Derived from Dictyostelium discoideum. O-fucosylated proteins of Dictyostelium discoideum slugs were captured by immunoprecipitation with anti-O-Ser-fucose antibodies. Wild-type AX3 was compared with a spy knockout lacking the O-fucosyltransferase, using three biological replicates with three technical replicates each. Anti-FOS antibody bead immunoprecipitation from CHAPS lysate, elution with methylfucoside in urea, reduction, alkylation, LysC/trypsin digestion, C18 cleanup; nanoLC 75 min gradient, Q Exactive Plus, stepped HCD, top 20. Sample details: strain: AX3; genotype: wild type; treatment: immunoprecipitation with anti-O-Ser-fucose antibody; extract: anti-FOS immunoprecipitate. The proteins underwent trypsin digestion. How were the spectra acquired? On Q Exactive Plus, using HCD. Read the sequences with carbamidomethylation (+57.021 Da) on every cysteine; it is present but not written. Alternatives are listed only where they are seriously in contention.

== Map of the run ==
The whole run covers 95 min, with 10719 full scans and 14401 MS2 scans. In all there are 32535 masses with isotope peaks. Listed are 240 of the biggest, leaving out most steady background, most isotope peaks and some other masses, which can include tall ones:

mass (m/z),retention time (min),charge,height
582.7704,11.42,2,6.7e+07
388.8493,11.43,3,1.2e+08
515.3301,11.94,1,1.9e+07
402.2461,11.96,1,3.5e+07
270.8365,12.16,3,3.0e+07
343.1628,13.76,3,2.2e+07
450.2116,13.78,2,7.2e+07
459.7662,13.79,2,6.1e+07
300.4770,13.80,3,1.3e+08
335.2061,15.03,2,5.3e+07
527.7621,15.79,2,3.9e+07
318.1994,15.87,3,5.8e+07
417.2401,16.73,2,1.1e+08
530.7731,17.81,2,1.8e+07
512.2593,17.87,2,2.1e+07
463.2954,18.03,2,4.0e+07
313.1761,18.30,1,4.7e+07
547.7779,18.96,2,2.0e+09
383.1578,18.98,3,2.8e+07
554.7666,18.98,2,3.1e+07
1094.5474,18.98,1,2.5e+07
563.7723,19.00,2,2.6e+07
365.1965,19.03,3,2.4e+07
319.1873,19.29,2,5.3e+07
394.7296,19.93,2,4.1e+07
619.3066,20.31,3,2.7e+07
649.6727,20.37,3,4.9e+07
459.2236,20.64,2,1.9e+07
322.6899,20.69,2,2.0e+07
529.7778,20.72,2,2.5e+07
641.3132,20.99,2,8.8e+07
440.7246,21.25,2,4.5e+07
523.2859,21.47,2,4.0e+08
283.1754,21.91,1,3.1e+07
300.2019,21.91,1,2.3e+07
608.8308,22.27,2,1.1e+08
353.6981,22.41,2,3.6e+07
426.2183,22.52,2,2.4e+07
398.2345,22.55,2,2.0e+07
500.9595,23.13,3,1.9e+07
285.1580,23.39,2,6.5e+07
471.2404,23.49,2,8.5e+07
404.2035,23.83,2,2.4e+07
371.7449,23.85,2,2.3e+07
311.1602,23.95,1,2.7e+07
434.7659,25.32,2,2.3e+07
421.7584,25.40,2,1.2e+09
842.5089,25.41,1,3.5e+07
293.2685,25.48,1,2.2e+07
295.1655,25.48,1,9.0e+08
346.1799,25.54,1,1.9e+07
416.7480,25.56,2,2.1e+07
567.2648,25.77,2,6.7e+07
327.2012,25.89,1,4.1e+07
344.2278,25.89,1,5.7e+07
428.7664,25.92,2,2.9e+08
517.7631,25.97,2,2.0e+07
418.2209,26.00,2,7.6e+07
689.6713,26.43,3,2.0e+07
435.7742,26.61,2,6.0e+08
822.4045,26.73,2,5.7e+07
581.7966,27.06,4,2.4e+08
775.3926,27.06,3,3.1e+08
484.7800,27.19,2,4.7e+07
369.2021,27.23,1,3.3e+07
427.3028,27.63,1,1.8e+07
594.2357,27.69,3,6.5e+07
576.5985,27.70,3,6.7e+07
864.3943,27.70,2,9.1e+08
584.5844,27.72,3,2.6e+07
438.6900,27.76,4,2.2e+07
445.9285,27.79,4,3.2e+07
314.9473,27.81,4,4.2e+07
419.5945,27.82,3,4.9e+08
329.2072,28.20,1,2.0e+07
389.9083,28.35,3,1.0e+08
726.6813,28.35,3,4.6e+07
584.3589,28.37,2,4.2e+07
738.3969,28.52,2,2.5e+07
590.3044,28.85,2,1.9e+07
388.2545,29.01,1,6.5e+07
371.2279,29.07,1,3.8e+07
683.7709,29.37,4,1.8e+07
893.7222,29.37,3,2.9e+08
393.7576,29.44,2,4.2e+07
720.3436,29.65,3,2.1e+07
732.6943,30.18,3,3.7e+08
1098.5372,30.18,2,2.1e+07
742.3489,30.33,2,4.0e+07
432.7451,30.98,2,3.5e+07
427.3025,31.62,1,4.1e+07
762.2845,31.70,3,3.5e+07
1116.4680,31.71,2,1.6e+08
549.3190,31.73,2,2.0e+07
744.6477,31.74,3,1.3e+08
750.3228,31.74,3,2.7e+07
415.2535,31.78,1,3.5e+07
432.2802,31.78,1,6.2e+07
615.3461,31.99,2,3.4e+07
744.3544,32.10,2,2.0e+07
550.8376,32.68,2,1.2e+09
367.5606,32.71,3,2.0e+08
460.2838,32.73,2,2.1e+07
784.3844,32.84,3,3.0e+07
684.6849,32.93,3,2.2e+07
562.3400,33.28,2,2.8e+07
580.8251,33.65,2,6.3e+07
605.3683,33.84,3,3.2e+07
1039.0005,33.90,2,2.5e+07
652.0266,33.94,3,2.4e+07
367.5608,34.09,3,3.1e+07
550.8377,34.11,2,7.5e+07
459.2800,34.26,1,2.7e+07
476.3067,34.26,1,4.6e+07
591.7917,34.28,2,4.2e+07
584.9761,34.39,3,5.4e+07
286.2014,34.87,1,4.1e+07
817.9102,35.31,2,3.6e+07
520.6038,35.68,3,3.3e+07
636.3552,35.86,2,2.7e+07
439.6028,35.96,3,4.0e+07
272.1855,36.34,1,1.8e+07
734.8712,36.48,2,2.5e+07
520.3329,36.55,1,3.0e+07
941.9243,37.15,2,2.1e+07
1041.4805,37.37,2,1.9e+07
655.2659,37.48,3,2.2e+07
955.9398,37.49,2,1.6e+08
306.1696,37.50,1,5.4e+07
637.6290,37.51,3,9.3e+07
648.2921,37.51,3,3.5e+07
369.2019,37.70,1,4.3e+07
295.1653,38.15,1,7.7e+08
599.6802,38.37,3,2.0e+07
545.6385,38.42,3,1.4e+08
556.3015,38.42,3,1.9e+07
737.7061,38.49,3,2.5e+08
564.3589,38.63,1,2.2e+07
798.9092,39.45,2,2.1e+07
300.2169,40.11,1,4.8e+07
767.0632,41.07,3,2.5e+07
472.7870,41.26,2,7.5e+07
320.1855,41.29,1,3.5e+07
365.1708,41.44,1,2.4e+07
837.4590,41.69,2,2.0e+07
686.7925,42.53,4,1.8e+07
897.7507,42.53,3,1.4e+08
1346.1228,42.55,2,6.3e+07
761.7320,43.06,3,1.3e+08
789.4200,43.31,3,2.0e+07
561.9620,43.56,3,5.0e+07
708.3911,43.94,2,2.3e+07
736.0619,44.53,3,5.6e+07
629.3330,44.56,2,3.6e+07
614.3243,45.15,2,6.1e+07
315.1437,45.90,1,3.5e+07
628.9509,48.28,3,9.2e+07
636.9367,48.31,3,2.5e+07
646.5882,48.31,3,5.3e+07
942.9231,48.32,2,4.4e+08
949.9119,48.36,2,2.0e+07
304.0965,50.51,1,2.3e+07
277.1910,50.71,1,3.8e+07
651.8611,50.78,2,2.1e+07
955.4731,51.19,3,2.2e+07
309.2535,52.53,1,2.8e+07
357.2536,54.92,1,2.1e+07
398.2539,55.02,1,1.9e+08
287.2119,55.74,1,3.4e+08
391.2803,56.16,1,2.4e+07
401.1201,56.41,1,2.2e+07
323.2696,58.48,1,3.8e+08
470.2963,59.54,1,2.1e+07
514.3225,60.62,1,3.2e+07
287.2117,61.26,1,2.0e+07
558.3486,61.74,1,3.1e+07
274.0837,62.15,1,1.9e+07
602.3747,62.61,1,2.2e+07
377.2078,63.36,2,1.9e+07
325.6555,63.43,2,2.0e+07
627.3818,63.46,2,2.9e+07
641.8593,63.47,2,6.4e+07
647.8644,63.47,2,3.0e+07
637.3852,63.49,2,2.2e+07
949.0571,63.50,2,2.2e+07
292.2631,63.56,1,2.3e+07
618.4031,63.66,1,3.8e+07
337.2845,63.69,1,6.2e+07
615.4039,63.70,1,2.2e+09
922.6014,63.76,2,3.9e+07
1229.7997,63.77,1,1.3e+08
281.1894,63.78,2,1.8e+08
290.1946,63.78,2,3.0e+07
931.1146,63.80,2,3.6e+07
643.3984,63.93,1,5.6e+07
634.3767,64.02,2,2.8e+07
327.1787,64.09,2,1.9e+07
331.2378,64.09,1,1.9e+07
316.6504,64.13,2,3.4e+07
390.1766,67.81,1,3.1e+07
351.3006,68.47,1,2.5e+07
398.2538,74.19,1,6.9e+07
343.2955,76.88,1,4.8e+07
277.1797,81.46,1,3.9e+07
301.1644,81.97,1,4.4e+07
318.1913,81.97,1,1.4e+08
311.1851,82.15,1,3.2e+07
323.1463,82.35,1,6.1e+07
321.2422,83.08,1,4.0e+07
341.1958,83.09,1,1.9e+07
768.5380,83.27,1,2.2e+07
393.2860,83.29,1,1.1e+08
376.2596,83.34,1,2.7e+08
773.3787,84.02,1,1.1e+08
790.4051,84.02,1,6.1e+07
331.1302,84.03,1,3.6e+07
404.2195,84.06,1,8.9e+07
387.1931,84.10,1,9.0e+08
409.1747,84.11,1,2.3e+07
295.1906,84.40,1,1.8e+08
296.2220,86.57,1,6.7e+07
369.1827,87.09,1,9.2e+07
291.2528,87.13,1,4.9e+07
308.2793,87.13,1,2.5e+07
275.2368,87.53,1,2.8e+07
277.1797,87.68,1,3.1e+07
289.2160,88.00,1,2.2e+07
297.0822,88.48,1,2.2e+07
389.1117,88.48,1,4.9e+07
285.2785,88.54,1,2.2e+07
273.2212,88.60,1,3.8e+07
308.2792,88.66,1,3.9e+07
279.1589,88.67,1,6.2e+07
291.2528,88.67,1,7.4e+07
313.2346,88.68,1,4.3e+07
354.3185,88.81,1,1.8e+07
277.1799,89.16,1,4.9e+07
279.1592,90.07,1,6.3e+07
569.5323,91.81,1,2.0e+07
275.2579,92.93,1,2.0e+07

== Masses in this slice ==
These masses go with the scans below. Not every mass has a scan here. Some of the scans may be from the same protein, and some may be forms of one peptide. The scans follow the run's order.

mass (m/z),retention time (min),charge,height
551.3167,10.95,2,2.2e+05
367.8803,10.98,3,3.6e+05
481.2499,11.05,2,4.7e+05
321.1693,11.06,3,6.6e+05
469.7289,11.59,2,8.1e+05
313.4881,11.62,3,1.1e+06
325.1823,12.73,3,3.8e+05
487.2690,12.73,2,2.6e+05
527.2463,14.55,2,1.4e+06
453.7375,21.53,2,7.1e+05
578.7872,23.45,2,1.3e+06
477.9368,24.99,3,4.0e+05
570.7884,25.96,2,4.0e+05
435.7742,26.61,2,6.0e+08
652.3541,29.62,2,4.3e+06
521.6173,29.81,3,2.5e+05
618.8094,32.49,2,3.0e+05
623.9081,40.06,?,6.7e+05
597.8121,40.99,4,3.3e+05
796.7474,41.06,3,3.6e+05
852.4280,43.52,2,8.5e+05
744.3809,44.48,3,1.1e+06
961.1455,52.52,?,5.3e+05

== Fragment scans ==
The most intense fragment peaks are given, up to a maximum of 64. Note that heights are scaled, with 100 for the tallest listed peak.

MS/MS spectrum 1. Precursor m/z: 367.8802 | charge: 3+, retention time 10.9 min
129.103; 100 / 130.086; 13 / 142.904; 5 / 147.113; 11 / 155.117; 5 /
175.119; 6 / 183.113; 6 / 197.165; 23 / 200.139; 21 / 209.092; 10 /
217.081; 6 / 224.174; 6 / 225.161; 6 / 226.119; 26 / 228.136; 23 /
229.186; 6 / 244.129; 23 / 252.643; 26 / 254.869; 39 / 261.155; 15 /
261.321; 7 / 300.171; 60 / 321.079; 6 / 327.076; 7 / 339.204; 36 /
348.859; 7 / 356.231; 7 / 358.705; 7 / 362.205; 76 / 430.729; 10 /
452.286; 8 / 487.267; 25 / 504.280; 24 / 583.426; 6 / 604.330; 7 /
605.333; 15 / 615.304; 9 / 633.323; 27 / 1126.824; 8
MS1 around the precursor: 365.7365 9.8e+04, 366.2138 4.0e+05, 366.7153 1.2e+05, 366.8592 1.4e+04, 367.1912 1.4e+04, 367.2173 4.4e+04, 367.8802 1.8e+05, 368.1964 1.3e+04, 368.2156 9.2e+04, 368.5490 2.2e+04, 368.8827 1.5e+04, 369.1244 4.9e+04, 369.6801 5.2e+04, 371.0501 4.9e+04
Peak assignments: y1 = 147.113; y2 = 261.155; y4 = 504.280; y4^2+ = 252.643; y5 = 633.323; y7^2+ = 430.729; y8^2+ = 487.267; b3 = 356.231; y1-H2O = 129.103; y1-NH3 = 130.086; y2-NH3 = 244.129; y5-H2O = 615.304; b2-H2O = 224.174; b2-NH3 = 225.161; b3-NH3 = 339.204; b4-NH3 = 452.286; precursor-NH3^3+ = 362.205; internal IN-CO = 200.139; internal IN = 228.136
Possible peptides:
#1 KINIEDKNK, secure, 99%

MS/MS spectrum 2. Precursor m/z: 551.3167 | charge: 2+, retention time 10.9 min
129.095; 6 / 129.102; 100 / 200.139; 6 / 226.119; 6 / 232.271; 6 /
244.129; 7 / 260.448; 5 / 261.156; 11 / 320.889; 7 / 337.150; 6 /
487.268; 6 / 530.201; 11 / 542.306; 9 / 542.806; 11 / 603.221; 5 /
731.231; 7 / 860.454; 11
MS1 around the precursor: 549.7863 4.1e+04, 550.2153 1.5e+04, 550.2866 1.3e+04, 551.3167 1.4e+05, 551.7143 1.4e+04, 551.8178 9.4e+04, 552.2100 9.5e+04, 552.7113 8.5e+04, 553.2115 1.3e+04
Peak assignments: y2 = 261.156; y7 = 860.454; y8^2+ = 487.268; y1-H2O = 129.102; y2-NH3 = 244.129; precursor-H2O^2+ = 542.306; precursor-NH3^2+ = 542.806
Possible peptides:
#1 KINIEDKNK, probable, 90%

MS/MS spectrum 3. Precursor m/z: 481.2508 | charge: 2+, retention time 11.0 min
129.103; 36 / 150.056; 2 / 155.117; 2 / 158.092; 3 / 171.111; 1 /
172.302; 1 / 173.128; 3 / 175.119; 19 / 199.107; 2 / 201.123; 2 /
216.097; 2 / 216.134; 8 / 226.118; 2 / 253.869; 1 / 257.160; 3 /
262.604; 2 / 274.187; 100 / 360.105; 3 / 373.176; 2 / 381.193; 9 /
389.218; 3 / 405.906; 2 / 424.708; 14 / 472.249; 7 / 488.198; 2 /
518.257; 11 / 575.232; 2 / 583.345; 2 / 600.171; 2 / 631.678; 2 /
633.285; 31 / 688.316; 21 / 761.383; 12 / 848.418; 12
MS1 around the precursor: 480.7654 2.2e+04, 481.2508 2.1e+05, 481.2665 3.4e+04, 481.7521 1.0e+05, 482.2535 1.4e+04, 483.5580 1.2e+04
Peak assignments: y1 = 175.119; y2 = 274.187; y3 = 389.218; y4 = 518.257; y5 = 633.285; y6 = 761.383; y6^2+ = 381.193; y7 = 848.418; y7^2+ = 424.708; b2 = 201.123; b6 = 688.316; y1-NH3 = 158.092; y2-NH3 = 257.160; a2 = 173.128; precursor-H2O^2+ = 472.249; internal SK = 216.134; internal DED = 360.105; internal KDED = 488.198
Possible peptides:
#1 LSKDEDVR, secure, 99%

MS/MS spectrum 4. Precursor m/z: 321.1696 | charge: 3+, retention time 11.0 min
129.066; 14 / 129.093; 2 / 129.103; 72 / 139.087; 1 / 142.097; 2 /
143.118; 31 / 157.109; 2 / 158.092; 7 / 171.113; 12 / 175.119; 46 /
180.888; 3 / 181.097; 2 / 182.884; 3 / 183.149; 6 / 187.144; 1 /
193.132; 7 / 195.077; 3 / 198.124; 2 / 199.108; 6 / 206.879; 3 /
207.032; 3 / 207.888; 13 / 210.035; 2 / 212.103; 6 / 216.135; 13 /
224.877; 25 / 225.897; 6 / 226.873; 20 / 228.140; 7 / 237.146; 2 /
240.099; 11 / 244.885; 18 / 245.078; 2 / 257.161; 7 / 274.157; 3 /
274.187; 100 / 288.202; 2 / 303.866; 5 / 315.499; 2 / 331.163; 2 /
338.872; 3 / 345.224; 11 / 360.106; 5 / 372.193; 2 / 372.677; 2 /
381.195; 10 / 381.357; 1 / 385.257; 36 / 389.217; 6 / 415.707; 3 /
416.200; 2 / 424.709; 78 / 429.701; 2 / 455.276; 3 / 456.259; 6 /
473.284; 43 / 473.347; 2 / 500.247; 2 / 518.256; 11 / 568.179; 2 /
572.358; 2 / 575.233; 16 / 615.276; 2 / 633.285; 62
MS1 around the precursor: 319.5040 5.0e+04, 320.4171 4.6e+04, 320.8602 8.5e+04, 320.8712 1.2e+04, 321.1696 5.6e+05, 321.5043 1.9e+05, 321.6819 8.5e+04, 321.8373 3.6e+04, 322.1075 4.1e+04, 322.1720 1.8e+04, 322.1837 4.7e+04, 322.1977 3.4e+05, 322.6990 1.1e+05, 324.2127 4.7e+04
Same neutral mass as scan 3, at another charge and at about the same time. The peaks in common include that scan's y1, y2, y3, y4, y5, y6^2+ and y7^2+.
Peak assignments: y1 = 175.119; y2 = 274.187; y3 = 389.217; y4 = 518.256; y5 = 633.285; y6^2+ = 381.195; y7^2+ = 424.709; y1-H2O = 157.109; y1-NH3 = 158.092; y2-NH3 = 257.161; y3-NH3 = 372.193; y4-H2O = 500.247; y5-H2O = 615.276; y6-NH3^2+ = 372.677; y7-H2O^2+ = 415.707; y7-NH3^2+ = 416.200; precursor-NH3^3+ = 315.499; internal SK-H2O = 198.124; internal SK = 216.135; internal DE = 245.078; internal SKD = 331.163; internal DED = 360.106
Possible peptides:
#1 LSKDEDVR, secure, 99%

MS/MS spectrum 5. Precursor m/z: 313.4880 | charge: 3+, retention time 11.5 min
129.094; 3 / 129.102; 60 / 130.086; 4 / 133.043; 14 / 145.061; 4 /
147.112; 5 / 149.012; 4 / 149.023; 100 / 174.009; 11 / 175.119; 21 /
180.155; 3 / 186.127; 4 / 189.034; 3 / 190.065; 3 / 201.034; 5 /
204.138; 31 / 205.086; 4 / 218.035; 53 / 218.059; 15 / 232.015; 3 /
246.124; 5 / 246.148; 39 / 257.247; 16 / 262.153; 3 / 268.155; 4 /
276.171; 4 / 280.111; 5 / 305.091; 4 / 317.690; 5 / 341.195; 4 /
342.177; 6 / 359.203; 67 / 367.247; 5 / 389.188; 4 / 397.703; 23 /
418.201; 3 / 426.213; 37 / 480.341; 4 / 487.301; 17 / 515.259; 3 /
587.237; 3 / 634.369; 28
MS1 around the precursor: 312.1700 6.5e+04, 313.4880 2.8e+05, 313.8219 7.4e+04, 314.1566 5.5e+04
Peak assignments: y1 = 175.119; y2 = 262.153; y3 = 359.203; y4 = 487.301; y5 = 634.369; y5^2+ = 317.690; y6^2+ = 397.703; y7^2+ = 426.213; b2 = 145.061; b3 = 305.091; y3-H2O = 341.195; y3-NH3 = 342.177; y6-NH3^2+ = 389.188; Imm-C(cam) = 133.043
Possible peptides:
#1 SGCFKPSR, secure, 99%

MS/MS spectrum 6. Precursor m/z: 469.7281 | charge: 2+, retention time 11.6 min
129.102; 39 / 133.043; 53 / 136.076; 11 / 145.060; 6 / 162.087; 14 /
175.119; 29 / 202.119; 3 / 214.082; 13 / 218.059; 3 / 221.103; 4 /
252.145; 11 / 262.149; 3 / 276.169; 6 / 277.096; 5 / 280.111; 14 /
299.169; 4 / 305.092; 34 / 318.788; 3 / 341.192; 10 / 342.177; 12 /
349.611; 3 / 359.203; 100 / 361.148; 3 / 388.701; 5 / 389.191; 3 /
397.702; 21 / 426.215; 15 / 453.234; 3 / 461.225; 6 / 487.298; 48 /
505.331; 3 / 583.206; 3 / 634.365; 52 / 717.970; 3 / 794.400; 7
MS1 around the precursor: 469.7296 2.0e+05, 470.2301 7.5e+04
Same neutral mass as scan 5, in a different charge state and at about the same time. The peaks in common include scan 5's b3, y1, y2, y3, y4, y5, y6^2+ and y7^2+.
Peak assignments: y1 = 175.119; y2 = 262.149; y3 = 359.203; y4 = 487.298; y5 = 634.365; y6 = 794.400; y6^2+ = 397.702; y7^2+ = 426.215; b2 = 145.060; b3 = 305.092; y3-H2O = 341.192; y3-NH3 = 342.177; y6-H2O^2+ = 388.701; y6-NH3^2+ = 389.191; a3 = 277.096; internal GC = 218.059; internal FK = 276.169; Imm-C(cam) = 133.043
Possible peptides:
#1 SGCFKPSR, secure, 99%

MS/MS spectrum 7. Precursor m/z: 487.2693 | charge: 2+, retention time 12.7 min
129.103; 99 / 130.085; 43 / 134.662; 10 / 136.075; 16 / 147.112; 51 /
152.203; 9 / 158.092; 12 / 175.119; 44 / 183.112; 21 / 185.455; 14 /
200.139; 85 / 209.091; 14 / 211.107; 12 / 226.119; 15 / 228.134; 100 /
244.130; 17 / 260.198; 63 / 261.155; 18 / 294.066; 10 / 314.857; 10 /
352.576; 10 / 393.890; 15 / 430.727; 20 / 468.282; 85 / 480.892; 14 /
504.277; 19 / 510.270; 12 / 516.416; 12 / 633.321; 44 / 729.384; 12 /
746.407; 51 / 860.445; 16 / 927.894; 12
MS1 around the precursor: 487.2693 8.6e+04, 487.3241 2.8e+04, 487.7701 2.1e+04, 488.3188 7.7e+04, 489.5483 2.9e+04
Compared with scan 1, this peptide measures about 128.09 Da lighter. The peaks in common include scan 1's y1, y2, y4, y5 and y7^2+. Moved by the same mass: scan 1's b3 to 228.134 (b2 here).
Peak assignments: y1 = 147.112; y2 = 261.155; y4 = 504.277; y5 = 633.321; y6 = 746.407; y7 = 860.445; y7^2+ = 430.727; b2 = 228.134; y1-H2O = 129.103; y1-NH3 = 130.085; y2-NH3 = 244.130; y6-NH3 = 729.384; b2-NH3 = 211.107; a2 = 200.139
Possible peptides:
#1 INIEDKNK, secure, 99%

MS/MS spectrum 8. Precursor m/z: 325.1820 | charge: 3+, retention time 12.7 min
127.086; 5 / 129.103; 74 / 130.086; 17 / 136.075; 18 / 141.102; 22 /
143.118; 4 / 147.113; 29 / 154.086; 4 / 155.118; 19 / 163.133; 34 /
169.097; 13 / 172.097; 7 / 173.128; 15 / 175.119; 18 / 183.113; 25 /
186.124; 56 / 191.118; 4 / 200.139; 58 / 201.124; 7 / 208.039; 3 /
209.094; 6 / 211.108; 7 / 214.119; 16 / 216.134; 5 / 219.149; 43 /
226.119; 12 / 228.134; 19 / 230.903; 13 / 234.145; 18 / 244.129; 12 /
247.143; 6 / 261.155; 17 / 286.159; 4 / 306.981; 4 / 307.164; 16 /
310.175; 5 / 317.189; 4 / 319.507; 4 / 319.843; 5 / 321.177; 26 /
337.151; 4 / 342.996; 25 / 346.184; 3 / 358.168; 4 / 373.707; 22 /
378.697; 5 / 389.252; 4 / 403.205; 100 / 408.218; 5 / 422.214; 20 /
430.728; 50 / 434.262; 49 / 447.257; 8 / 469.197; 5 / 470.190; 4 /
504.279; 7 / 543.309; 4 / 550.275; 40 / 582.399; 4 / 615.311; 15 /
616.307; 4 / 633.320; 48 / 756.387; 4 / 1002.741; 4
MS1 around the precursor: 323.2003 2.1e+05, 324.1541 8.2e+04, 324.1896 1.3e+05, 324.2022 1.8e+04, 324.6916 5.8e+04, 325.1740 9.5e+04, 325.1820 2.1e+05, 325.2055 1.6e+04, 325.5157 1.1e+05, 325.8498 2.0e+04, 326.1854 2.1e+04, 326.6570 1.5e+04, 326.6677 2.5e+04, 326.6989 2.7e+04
The same neutral mass as scan 7, at another charge and at about the same time. Recurring here: scan 7's b2, y1, y2, y4, y5 and y7^2+.
Peak assignments: y1 = 147.113; y2 = 261.155; y3 = 389.252; y4 = 504.279; y5 = 633.320; y6^2+ = 373.707; y7^2+ = 430.728; b2 = 228.134; y1-H2O = 129.103; y1-NH3 = 130.086; y2-NH3 = 244.129; y5-H2O = 615.311; y7-NH3^2+ = 422.214; b2-NH3 = 211.108; a2 = 200.139; precursor-NH3^3+ = 319.507; precursor-NH3^3+ isotope = 319.843
Possible peptides:
#1 INIEDKNK, secure, 99%

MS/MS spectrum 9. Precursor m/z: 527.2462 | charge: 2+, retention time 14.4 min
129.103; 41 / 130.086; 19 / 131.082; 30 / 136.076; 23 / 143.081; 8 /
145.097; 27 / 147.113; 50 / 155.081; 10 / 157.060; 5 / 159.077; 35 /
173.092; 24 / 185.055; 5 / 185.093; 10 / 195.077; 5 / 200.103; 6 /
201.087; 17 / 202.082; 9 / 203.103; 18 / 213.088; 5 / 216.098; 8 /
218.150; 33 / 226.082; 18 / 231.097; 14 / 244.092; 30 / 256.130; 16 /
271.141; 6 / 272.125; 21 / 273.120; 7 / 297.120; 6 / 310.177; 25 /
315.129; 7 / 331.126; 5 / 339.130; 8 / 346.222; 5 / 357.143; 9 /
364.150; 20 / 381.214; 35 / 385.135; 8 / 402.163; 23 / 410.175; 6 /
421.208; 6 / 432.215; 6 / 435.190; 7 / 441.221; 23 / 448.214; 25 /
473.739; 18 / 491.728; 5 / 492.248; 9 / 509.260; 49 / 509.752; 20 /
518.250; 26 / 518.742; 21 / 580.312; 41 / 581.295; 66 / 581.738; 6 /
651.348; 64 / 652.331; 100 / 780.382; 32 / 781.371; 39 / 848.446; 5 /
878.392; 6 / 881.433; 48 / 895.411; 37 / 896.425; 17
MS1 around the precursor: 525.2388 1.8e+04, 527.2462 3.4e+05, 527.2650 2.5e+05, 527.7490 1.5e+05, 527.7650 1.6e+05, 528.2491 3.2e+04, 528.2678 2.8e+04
Peak assignments: y1 = 147.113; y2 = 218.150; y3 = 381.214; y5 = 581.295; y6 = 652.331; y7 = 781.371; y8 = 895.411; y8^2+ = 448.214; y9^2+ = 491.728; b2 = 159.077; b3 = 273.120; b4 = 402.163; y1-H2O = 129.103; y1-NH3 = 130.086; y4-H2O = 492.248; y8-NH3 = 878.392; b4-NH3 = 385.135; a2 = 131.082; internal AA = 143.081; internal EA-CO = 173.092; internal EA = 201.087; internal SN = 202.082; internal NE-CO = 216.098; internal NE-H2O = 226.082; internal NE = 244.092; internal EAA = 272.125; internal NEA-H2O = 297.120; internal NEA = 315.129; internal SNE = 331.126; internal AEY = 364.150; internal AAEY = 435.190; Imm-Y = 136.076
Possible peptides:
#1 ASNEAAEYAK, secure, 99%

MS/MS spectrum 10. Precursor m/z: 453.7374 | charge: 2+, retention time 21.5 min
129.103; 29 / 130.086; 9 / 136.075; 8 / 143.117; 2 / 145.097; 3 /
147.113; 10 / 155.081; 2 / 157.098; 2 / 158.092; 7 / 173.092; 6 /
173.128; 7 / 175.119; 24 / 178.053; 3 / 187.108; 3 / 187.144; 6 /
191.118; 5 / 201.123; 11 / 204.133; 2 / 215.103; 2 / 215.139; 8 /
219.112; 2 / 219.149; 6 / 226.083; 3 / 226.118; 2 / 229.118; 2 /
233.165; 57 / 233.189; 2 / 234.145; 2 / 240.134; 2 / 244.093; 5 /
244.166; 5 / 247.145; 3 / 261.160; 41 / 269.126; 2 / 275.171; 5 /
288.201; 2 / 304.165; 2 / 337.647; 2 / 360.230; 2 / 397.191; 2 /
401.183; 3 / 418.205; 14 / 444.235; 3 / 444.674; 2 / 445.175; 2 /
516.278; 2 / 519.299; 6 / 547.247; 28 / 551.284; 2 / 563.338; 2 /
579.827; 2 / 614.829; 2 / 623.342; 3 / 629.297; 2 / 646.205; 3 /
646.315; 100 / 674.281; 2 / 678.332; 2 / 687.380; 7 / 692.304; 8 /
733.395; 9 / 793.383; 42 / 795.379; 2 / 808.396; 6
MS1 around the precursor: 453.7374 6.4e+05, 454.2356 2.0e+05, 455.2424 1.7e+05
Peak assignments: y1 = 175.119; y2 = 304.165; y3 = 418.205; y4 = 547.247; y5 = 646.315; y6 = 793.383; y6^2+ = 397.191; b2 = 261.160; b3 = 360.230; y1-NH3 = 158.092; y3-NH3 = 401.183; a2 = 233.165; internal VE-CO = 201.123; internal FV-CO = 219.149; internal EN-H2O = 226.083; internal VE = 229.118; internal EN = 244.093; internal FV = 247.145
Possible peptides:
#1 IFVENER, secure, 99%

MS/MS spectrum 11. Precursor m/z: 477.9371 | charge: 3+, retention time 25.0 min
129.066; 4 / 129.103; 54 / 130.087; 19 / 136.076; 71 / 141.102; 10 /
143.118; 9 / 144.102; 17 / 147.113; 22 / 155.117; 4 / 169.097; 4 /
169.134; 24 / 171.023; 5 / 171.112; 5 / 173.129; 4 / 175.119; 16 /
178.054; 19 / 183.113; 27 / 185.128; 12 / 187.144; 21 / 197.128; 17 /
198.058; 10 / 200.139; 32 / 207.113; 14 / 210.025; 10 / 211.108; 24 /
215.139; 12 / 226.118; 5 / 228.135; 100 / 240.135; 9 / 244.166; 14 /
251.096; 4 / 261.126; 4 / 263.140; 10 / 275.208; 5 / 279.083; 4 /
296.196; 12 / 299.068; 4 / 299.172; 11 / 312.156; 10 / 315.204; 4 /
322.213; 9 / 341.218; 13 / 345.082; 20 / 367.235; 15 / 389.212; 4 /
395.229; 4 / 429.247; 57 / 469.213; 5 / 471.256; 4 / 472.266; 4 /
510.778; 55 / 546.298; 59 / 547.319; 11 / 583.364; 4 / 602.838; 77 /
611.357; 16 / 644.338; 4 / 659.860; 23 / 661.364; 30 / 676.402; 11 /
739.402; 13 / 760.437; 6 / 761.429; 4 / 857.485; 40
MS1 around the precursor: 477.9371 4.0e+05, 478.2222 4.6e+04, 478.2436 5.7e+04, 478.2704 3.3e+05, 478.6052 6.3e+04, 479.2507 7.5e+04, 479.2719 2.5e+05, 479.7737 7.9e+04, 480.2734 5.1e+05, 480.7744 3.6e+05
Peak assignments: y1 = 147.113; y2 = 275.208; y5 = 547.319; y6 = 661.364; y7 = 760.437; y8 = 857.485; y8^2+ = 429.247; y9^2+ = 510.778; y10^2+ = 546.298; y11^2+ = 602.838; y12^2+ = 659.860; b2 = 228.135; b3 = 341.218; y1-H2O = 129.103; y1-NH3 = 130.087; y6-NH3 = 644.338; b2-NH3 = 211.108; b4-NH3 = 395.229; a2 = 200.139; precursor-NH3^3+ = 472.266; internal PV-CO = 169.134; internal IA = 185.128; internal PV = 197.128; internal YP = 261.126; internal NIA = 299.172; Imm-Y = 136.076
Possible peptides:
#1 LNIAYPVNGSQKK, secure, 99%

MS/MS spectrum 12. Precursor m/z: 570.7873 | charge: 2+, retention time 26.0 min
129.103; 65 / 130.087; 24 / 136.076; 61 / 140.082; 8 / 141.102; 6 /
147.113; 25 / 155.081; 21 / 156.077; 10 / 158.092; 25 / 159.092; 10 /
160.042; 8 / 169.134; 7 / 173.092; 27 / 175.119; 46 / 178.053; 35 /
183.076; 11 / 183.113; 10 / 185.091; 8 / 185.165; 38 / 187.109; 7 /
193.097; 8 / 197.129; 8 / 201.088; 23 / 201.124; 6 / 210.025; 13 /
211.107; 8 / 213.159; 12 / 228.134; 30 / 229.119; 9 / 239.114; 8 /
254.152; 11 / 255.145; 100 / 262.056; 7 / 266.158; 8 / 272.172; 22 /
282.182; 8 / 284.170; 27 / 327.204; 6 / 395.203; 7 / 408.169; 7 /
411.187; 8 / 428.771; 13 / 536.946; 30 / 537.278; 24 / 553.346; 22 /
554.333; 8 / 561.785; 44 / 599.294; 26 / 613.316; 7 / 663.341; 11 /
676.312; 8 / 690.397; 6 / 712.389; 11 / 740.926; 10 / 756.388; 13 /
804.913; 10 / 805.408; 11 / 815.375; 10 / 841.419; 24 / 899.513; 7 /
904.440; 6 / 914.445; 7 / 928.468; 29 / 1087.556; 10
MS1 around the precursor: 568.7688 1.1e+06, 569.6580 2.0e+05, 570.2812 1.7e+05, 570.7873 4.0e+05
Peak assignments: y1 = 147.113; y2 = 284.170; y4 = 599.294; y5 = 712.389; y6 = 841.419; b2 = 201.088; y1-H2O = 129.103; y1-NH3 = 130.087; y3-H2O = 395.203; b2-H2O = 183.076; b4-H2O = 411.187; a2 = 173.092; precursor-H2O^2+ = 561.785; Imm-W = 159.092
Possible peptides:
#1 EAVEIWEHK, probable, 95%

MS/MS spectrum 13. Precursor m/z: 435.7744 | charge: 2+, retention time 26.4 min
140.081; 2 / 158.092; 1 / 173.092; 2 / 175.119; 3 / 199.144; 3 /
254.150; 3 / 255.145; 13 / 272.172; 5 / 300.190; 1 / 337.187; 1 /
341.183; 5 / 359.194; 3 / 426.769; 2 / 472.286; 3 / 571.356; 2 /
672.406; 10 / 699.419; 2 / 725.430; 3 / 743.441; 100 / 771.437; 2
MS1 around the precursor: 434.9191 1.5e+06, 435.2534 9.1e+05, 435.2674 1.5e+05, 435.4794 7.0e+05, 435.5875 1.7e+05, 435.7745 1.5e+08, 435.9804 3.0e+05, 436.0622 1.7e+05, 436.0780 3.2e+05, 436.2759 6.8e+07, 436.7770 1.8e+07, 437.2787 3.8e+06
Peak assignments: none made
Possible peptides: unassigned

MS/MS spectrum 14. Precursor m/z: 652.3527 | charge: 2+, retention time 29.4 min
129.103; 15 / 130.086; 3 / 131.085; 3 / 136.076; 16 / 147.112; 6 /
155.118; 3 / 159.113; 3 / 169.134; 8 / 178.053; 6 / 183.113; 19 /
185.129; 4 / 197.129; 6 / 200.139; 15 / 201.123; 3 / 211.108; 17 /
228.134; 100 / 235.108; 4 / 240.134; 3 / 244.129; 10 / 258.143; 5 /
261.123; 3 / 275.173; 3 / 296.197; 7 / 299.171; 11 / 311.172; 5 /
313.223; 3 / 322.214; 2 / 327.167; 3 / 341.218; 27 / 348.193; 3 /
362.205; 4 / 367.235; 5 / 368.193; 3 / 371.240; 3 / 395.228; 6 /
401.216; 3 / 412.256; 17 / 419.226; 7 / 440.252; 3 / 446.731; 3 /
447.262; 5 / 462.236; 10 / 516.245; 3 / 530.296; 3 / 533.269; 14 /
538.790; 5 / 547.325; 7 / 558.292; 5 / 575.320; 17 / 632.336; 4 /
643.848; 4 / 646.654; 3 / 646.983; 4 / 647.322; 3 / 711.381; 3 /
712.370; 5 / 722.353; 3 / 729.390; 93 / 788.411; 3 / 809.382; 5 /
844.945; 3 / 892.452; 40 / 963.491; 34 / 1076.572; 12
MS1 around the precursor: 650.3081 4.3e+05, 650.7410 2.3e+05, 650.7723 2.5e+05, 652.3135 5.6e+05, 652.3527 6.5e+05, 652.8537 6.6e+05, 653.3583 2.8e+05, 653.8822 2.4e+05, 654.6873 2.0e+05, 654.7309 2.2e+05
Compared with scan 11, this peptide measures about 128.10 Da lighter. Shared peaks include scan 11's b2, b3 and y1. Shifted by that mass, divided by the ion's charge: that scan's y5 to 419.226 (y4 here), y6 to 533.269 (y5 here), y7 to 632.336 (y6 here), y8 to 729.390 (y7 here), y9^2+ to 446.731 (y8^2+ here).
Peak assignments: y1 = 147.112; y2 = 275.173; y3 = 362.205; y4 = 419.226; y5 = 533.269; y6 = 632.336; y7 = 729.390; y8 = 892.452; y8^2+ = 446.731; y9 = 963.491; y10 = 1076.572; y10^2+ = 538.790; b2 = 228.134; b3 = 341.218; b4 = 412.256; b5 = 575.320; y1-H2O = 129.103; y1-NH3 = 130.086; y2-NH3 = 258.143; y4-H2O = 401.216; y5-NH3 = 516.245; y7-H2O = 711.381; y7-NH3 = 712.370; b2-NH3 = 211.108; b4-NH3 = 395.228; b5-NH3 = 558.292; a2 = 200.139; a3 = 313.223; a5 = 547.325; internal PV-CO = 169.134; internal IA = 185.129; internal PV = 197.129; internal AY = 235.108; internal YP = 261.123; internal NIA = 299.171; internal PVN = 311.172; internal IAY = 348.193; internal PVNG = 368.193; internal NIAY = 462.236; Imm-Y = 136.076
Possible peptides:
#1 LNIAYPVNGSQK, secure, 99%

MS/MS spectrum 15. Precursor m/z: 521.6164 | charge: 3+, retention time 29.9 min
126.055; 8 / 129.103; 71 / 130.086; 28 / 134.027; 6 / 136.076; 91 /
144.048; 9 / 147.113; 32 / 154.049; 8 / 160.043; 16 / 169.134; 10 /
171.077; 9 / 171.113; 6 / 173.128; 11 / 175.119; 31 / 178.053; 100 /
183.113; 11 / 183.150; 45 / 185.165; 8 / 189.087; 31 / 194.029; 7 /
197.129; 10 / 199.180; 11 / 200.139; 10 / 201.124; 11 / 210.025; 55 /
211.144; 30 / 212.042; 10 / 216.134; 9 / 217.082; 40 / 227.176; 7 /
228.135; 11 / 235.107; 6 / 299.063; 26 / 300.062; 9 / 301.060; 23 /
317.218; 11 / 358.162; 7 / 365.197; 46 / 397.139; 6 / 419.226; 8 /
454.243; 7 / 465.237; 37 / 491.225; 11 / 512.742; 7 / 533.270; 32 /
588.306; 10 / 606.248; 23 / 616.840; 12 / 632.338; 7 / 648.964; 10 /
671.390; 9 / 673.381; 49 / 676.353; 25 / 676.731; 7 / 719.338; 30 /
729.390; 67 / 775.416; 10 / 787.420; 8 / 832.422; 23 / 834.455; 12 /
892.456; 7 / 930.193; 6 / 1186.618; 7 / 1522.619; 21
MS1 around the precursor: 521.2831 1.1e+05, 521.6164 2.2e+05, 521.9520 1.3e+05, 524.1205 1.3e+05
Relative to scan 14, the neutral mass is about 259.14 Da heavier. The peaks in common include scan 14's y1, y4, y5, y6, y7 and y8. Moved by the same mass: scan 14's b4 to 671.390 (b6 here), b5 to 834.455 (b7 here).
Peak assignments: y1 = 147.113; y4 = 419.226; y5 = 533.270; y6 = 632.338; y7 = 729.390; y7^2+ = 365.197; y8 = 892.456; b6 = 671.390; b7 = 834.455; y1-H2O = 129.103; y1-NH3 = 130.086; Imm-Y = 136.076
Possible peptides:
#1 MKLNIAYPVNGSQK, probable, 90%

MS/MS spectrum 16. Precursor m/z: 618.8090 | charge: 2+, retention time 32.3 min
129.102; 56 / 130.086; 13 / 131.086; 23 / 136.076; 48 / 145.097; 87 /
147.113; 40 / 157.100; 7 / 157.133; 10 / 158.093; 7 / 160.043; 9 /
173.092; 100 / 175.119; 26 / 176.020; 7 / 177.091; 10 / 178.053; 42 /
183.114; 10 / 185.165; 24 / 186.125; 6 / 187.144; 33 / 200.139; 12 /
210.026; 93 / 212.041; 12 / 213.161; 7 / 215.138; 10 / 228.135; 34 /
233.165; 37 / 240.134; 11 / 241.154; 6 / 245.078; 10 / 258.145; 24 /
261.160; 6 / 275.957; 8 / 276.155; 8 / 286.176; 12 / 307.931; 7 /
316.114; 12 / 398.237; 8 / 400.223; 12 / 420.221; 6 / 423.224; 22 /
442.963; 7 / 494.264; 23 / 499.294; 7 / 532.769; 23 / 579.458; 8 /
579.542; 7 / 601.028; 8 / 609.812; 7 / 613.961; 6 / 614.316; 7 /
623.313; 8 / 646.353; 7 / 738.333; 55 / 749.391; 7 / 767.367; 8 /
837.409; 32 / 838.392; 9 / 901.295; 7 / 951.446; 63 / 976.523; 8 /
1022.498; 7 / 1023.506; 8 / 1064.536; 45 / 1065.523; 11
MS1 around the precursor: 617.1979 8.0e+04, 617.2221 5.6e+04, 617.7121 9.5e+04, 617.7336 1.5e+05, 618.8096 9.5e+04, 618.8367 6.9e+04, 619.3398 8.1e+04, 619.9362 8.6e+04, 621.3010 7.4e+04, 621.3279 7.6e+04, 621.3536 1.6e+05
Peak assignments: y1 = 147.113; y2 = 276.155; y3 = 423.224; y4 = 494.264; y5 = 623.313; y6 = 738.333; y7 = 837.409; y8 = 951.446; y9 = 1064.536; y9^2+ = 532.769; b2 = 173.092; b3 = 286.176; b4 = 400.223; b5 = 499.294; b6 = 614.316; y1-H2O = 129.102; y1-NH3 = 130.086; y2-H2O = 258.145; a2 = 145.097; precursor-H2O^2+ = 609.812; internal LN-CO = 200.139; internal LN = 228.135; internal DE = 245.078; internal DEA = 316.114
Possible peptides:
#1 TALNVDEAFEK, secure, 99%

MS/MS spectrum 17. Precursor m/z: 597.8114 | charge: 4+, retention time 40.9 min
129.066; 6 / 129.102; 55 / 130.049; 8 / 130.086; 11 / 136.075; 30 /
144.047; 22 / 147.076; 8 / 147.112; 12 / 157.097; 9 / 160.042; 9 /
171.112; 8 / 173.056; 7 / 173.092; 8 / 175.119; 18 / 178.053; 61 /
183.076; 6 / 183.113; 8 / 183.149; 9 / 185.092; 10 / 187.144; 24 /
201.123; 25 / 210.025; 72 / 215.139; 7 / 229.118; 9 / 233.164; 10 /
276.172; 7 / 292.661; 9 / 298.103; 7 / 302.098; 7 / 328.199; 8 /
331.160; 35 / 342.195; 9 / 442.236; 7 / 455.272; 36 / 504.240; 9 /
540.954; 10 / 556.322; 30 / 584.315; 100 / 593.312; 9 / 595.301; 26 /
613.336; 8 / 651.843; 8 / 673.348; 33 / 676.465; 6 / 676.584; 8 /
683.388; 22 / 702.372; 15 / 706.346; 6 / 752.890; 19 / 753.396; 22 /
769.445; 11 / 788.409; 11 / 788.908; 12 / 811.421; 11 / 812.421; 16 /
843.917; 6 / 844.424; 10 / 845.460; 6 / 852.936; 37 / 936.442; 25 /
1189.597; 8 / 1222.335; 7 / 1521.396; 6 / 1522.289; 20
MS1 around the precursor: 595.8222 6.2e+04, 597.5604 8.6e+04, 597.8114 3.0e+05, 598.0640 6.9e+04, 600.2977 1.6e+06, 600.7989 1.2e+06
Peak assignments: y1 = 147.112; y4 = 556.322; y5 = 613.336; y10 = 1189.597; y10^2+ = 595.301; y11^2+ = 651.843; y12^2+ = 702.372; y13^2+ = 752.890; y14^2+ = 788.409; y15^2+ = 852.936; b4 = 455.272; b5 = 584.315; b5^2+ = 292.661; b6 = 683.388; b6^2+ = 342.195; b7 = 812.421; b8^2+ = 442.236; y1-H2O = 129.102; y1-NH3 = 130.086; y2-H2O = 276.172; y15-H2O^2+ = 843.917; y15-NH3^2+ = 844.424; precursor-NH3^4+ = 593.312; internal IG = 171.112; internal GD = 173.056; internal AT = 173.092; internal TL-CO = 187.144; internal EV-CO = 201.123; internal TL = 215.139; internal EV = 229.118; internal GDE = 302.098; Imm-Y = 136.075; y13^2+ isotope = 753.396; y14^2+ isotope = 788.908
Possible peptides:
#1 RIGQEVEATTLGDEFKGYVFK picked at isotope +1, secure, 99%

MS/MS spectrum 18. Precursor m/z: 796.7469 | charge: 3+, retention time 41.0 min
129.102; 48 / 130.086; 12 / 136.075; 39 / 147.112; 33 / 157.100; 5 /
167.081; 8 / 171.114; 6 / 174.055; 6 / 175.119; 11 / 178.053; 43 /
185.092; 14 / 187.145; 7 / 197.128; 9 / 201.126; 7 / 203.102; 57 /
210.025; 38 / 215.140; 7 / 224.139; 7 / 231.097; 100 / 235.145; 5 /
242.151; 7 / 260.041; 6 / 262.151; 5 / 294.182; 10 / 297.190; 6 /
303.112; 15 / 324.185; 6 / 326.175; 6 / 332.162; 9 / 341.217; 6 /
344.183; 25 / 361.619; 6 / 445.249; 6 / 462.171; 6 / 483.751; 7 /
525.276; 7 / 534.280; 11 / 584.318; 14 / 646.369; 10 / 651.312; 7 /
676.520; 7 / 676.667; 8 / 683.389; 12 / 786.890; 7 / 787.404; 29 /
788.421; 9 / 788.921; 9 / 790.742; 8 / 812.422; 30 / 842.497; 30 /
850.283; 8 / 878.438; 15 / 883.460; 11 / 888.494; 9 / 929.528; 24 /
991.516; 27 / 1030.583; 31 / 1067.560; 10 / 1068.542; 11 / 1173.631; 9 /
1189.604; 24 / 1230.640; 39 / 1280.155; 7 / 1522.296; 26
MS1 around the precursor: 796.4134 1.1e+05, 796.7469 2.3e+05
Peak assignments: y1 = 147.112; y2 = 294.182; y3^2+ = 197.128; y7 = 888.494; y10 = 1189.604; y14^2+ = 788.421; b5 = 584.318; b6 = 683.389; b7 = 812.422; b8 = 883.460; y1-H2O = 129.102; y1-NH3 = 130.086; b9-H2O^2+ = 483.751; b10-H2O = 1067.560; b10-NH3 = 1068.542; b10-H2O^2+ = 534.280; precursor-NH3^3+ = 790.742; Imm-Y = 136.075; y14^2+ isotope = 788.921
Possible peptides:
#1 RIGQEVEATTLGDEFKGYVFK picked at isotope +1, probable, 90%

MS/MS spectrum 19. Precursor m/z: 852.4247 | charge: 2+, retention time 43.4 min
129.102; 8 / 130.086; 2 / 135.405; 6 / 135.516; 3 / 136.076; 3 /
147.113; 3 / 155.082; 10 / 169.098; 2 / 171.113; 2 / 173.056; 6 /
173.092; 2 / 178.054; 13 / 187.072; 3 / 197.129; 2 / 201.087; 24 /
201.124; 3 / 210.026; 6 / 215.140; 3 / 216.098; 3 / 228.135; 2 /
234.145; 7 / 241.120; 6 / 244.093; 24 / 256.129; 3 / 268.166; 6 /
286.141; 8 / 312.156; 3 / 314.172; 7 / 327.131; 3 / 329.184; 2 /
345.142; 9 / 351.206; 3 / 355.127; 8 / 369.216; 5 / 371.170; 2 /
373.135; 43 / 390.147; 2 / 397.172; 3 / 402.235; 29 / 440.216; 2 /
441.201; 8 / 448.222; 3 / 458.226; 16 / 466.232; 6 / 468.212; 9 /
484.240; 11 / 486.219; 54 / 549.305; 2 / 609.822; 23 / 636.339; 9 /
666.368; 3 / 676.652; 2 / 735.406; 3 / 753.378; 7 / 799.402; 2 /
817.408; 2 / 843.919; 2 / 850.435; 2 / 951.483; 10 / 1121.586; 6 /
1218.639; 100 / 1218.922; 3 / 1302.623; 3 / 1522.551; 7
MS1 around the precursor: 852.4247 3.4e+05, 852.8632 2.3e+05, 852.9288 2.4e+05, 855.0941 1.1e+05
Peak assignments: y1 = 147.113; y2 = 234.145; y4 = 402.235; y5 = 549.305; y6 = 636.339; y7 = 735.406; y8 = 850.435; y9 = 951.483; y11 = 1121.586; y12 = 1218.639; y12^2+ = 609.822; y13^2+ = 666.368; b2 = 173.056; b3 = 244.093; b4 = 373.135; b5 = 486.219; b8 = 753.378; b13 = 1302.623; y1-H2O = 129.102; y1-NH3 = 130.086; b4-H2O = 355.127; b5-H2O = 468.212; a3 = 216.098; a4 = 345.142; a5 = 458.226; precursor-NH3^2+ = 843.919; internal PG = 155.082; internal PA = 169.098; internal GL = 171.113; internal AE-CO = 173.092; internal DA = 187.072; internal LT-H2O = 197.129; internal AE = 201.087; internal LT = 215.140; internal PAS = 256.129; internal IPG = 268.166; internal AEI = 314.172; internal PGLT = 369.216; internal PGLTD = 484.240
Possible peptides:
#1 GDAEIPGLTDVSFPASK, secure, 99%

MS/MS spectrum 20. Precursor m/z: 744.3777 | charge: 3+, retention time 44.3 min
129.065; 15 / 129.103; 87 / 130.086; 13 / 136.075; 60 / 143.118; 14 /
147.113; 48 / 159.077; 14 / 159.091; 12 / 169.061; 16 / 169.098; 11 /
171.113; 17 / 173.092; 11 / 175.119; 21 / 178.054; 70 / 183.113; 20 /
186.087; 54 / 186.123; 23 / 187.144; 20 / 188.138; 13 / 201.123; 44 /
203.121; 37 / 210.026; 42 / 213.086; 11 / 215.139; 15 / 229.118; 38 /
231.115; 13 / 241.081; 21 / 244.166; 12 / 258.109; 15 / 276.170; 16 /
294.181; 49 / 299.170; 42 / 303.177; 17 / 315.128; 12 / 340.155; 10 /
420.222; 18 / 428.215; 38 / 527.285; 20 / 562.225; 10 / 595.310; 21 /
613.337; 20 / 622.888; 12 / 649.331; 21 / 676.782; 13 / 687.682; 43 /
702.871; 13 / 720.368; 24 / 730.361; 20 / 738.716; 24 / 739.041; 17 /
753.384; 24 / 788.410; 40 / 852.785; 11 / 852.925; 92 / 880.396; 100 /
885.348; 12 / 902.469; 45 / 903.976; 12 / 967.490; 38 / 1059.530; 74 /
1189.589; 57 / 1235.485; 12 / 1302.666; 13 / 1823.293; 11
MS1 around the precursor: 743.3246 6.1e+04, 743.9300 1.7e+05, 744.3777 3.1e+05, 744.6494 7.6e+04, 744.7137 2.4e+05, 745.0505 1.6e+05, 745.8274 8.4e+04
Peak assignments: y1 = 147.113; y2 = 294.181; y5 = 613.337; y10 = 1189.589; y11 = 1302.666; y14^2+ = 788.410; y15^2+ = 852.925; y16^2+ = 902.469; y18^3+ = 687.682; y19^2+ = 1059.530; b2 = 171.113; b3 = 299.170; b4 = 428.215; b5 = 527.285; y1-H2O = 129.103; y1-NH3 = 130.086; y2-H2O = 276.170; a2 = 143.118; precursor-NH3^3+ = 738.716; internal GQE = 315.128; Imm-Y = 136.075
Possible peptides:
#1 IGQEVEATTLGDEFKGYVFK, secure, 99%

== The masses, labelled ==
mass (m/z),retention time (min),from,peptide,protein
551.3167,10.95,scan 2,KINIEDKNK,rps6
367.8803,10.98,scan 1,KINIEDKNK,rps6
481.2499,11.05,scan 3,LSKDEDVR,rps6
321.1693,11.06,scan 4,LSKDEDVR,rps6
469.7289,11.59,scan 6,SGCFKPSR,rps6
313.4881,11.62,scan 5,SGCFKPSR,rps6
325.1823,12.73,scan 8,INIEDKNK,rps6
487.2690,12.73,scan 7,INIEDKNK,rps6
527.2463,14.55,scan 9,ASNEAAEYAK,rps6
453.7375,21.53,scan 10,IFVENER,psmD12
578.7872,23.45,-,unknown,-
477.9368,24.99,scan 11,LNIAYPVNGSQKK,rps6
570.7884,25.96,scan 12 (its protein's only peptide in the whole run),EAVEIWEHK,p17 (rests on one peptide)
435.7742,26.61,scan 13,unknown,-
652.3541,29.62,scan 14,LNIAYPVNGSQK,rps6
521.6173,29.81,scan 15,MKLNIAYPVNGSQK,rps6
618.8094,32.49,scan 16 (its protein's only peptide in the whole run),TALNVDEAFEK,rab2B (rests on one peptide)
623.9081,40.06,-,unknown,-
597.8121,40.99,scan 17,RIGQEVEATTLGDEFKGYVFK picked at isotope +1,rps6
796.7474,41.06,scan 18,RIGQEVEATTLGDEFKGYVFK picked at isotope +1,rps6
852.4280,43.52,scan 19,GDAEIPGLTDVSFPASK,rps6
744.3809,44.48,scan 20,IGQEVEATTLGDEFKGYVFK,rps6
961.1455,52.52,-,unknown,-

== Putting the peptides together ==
- Scans 1, 2, 3, 4, 5, 6, 7, 8, 9, 11, 14, 15, 17, 18, 19 and 20: 11 peptides of Small ribosomal subunit protein eS6 (rps6, Q54UU3). These scans cover residues 1-23, 31-51, 81-88, 117-133, 147-154 and 203-212 of its 236 residues.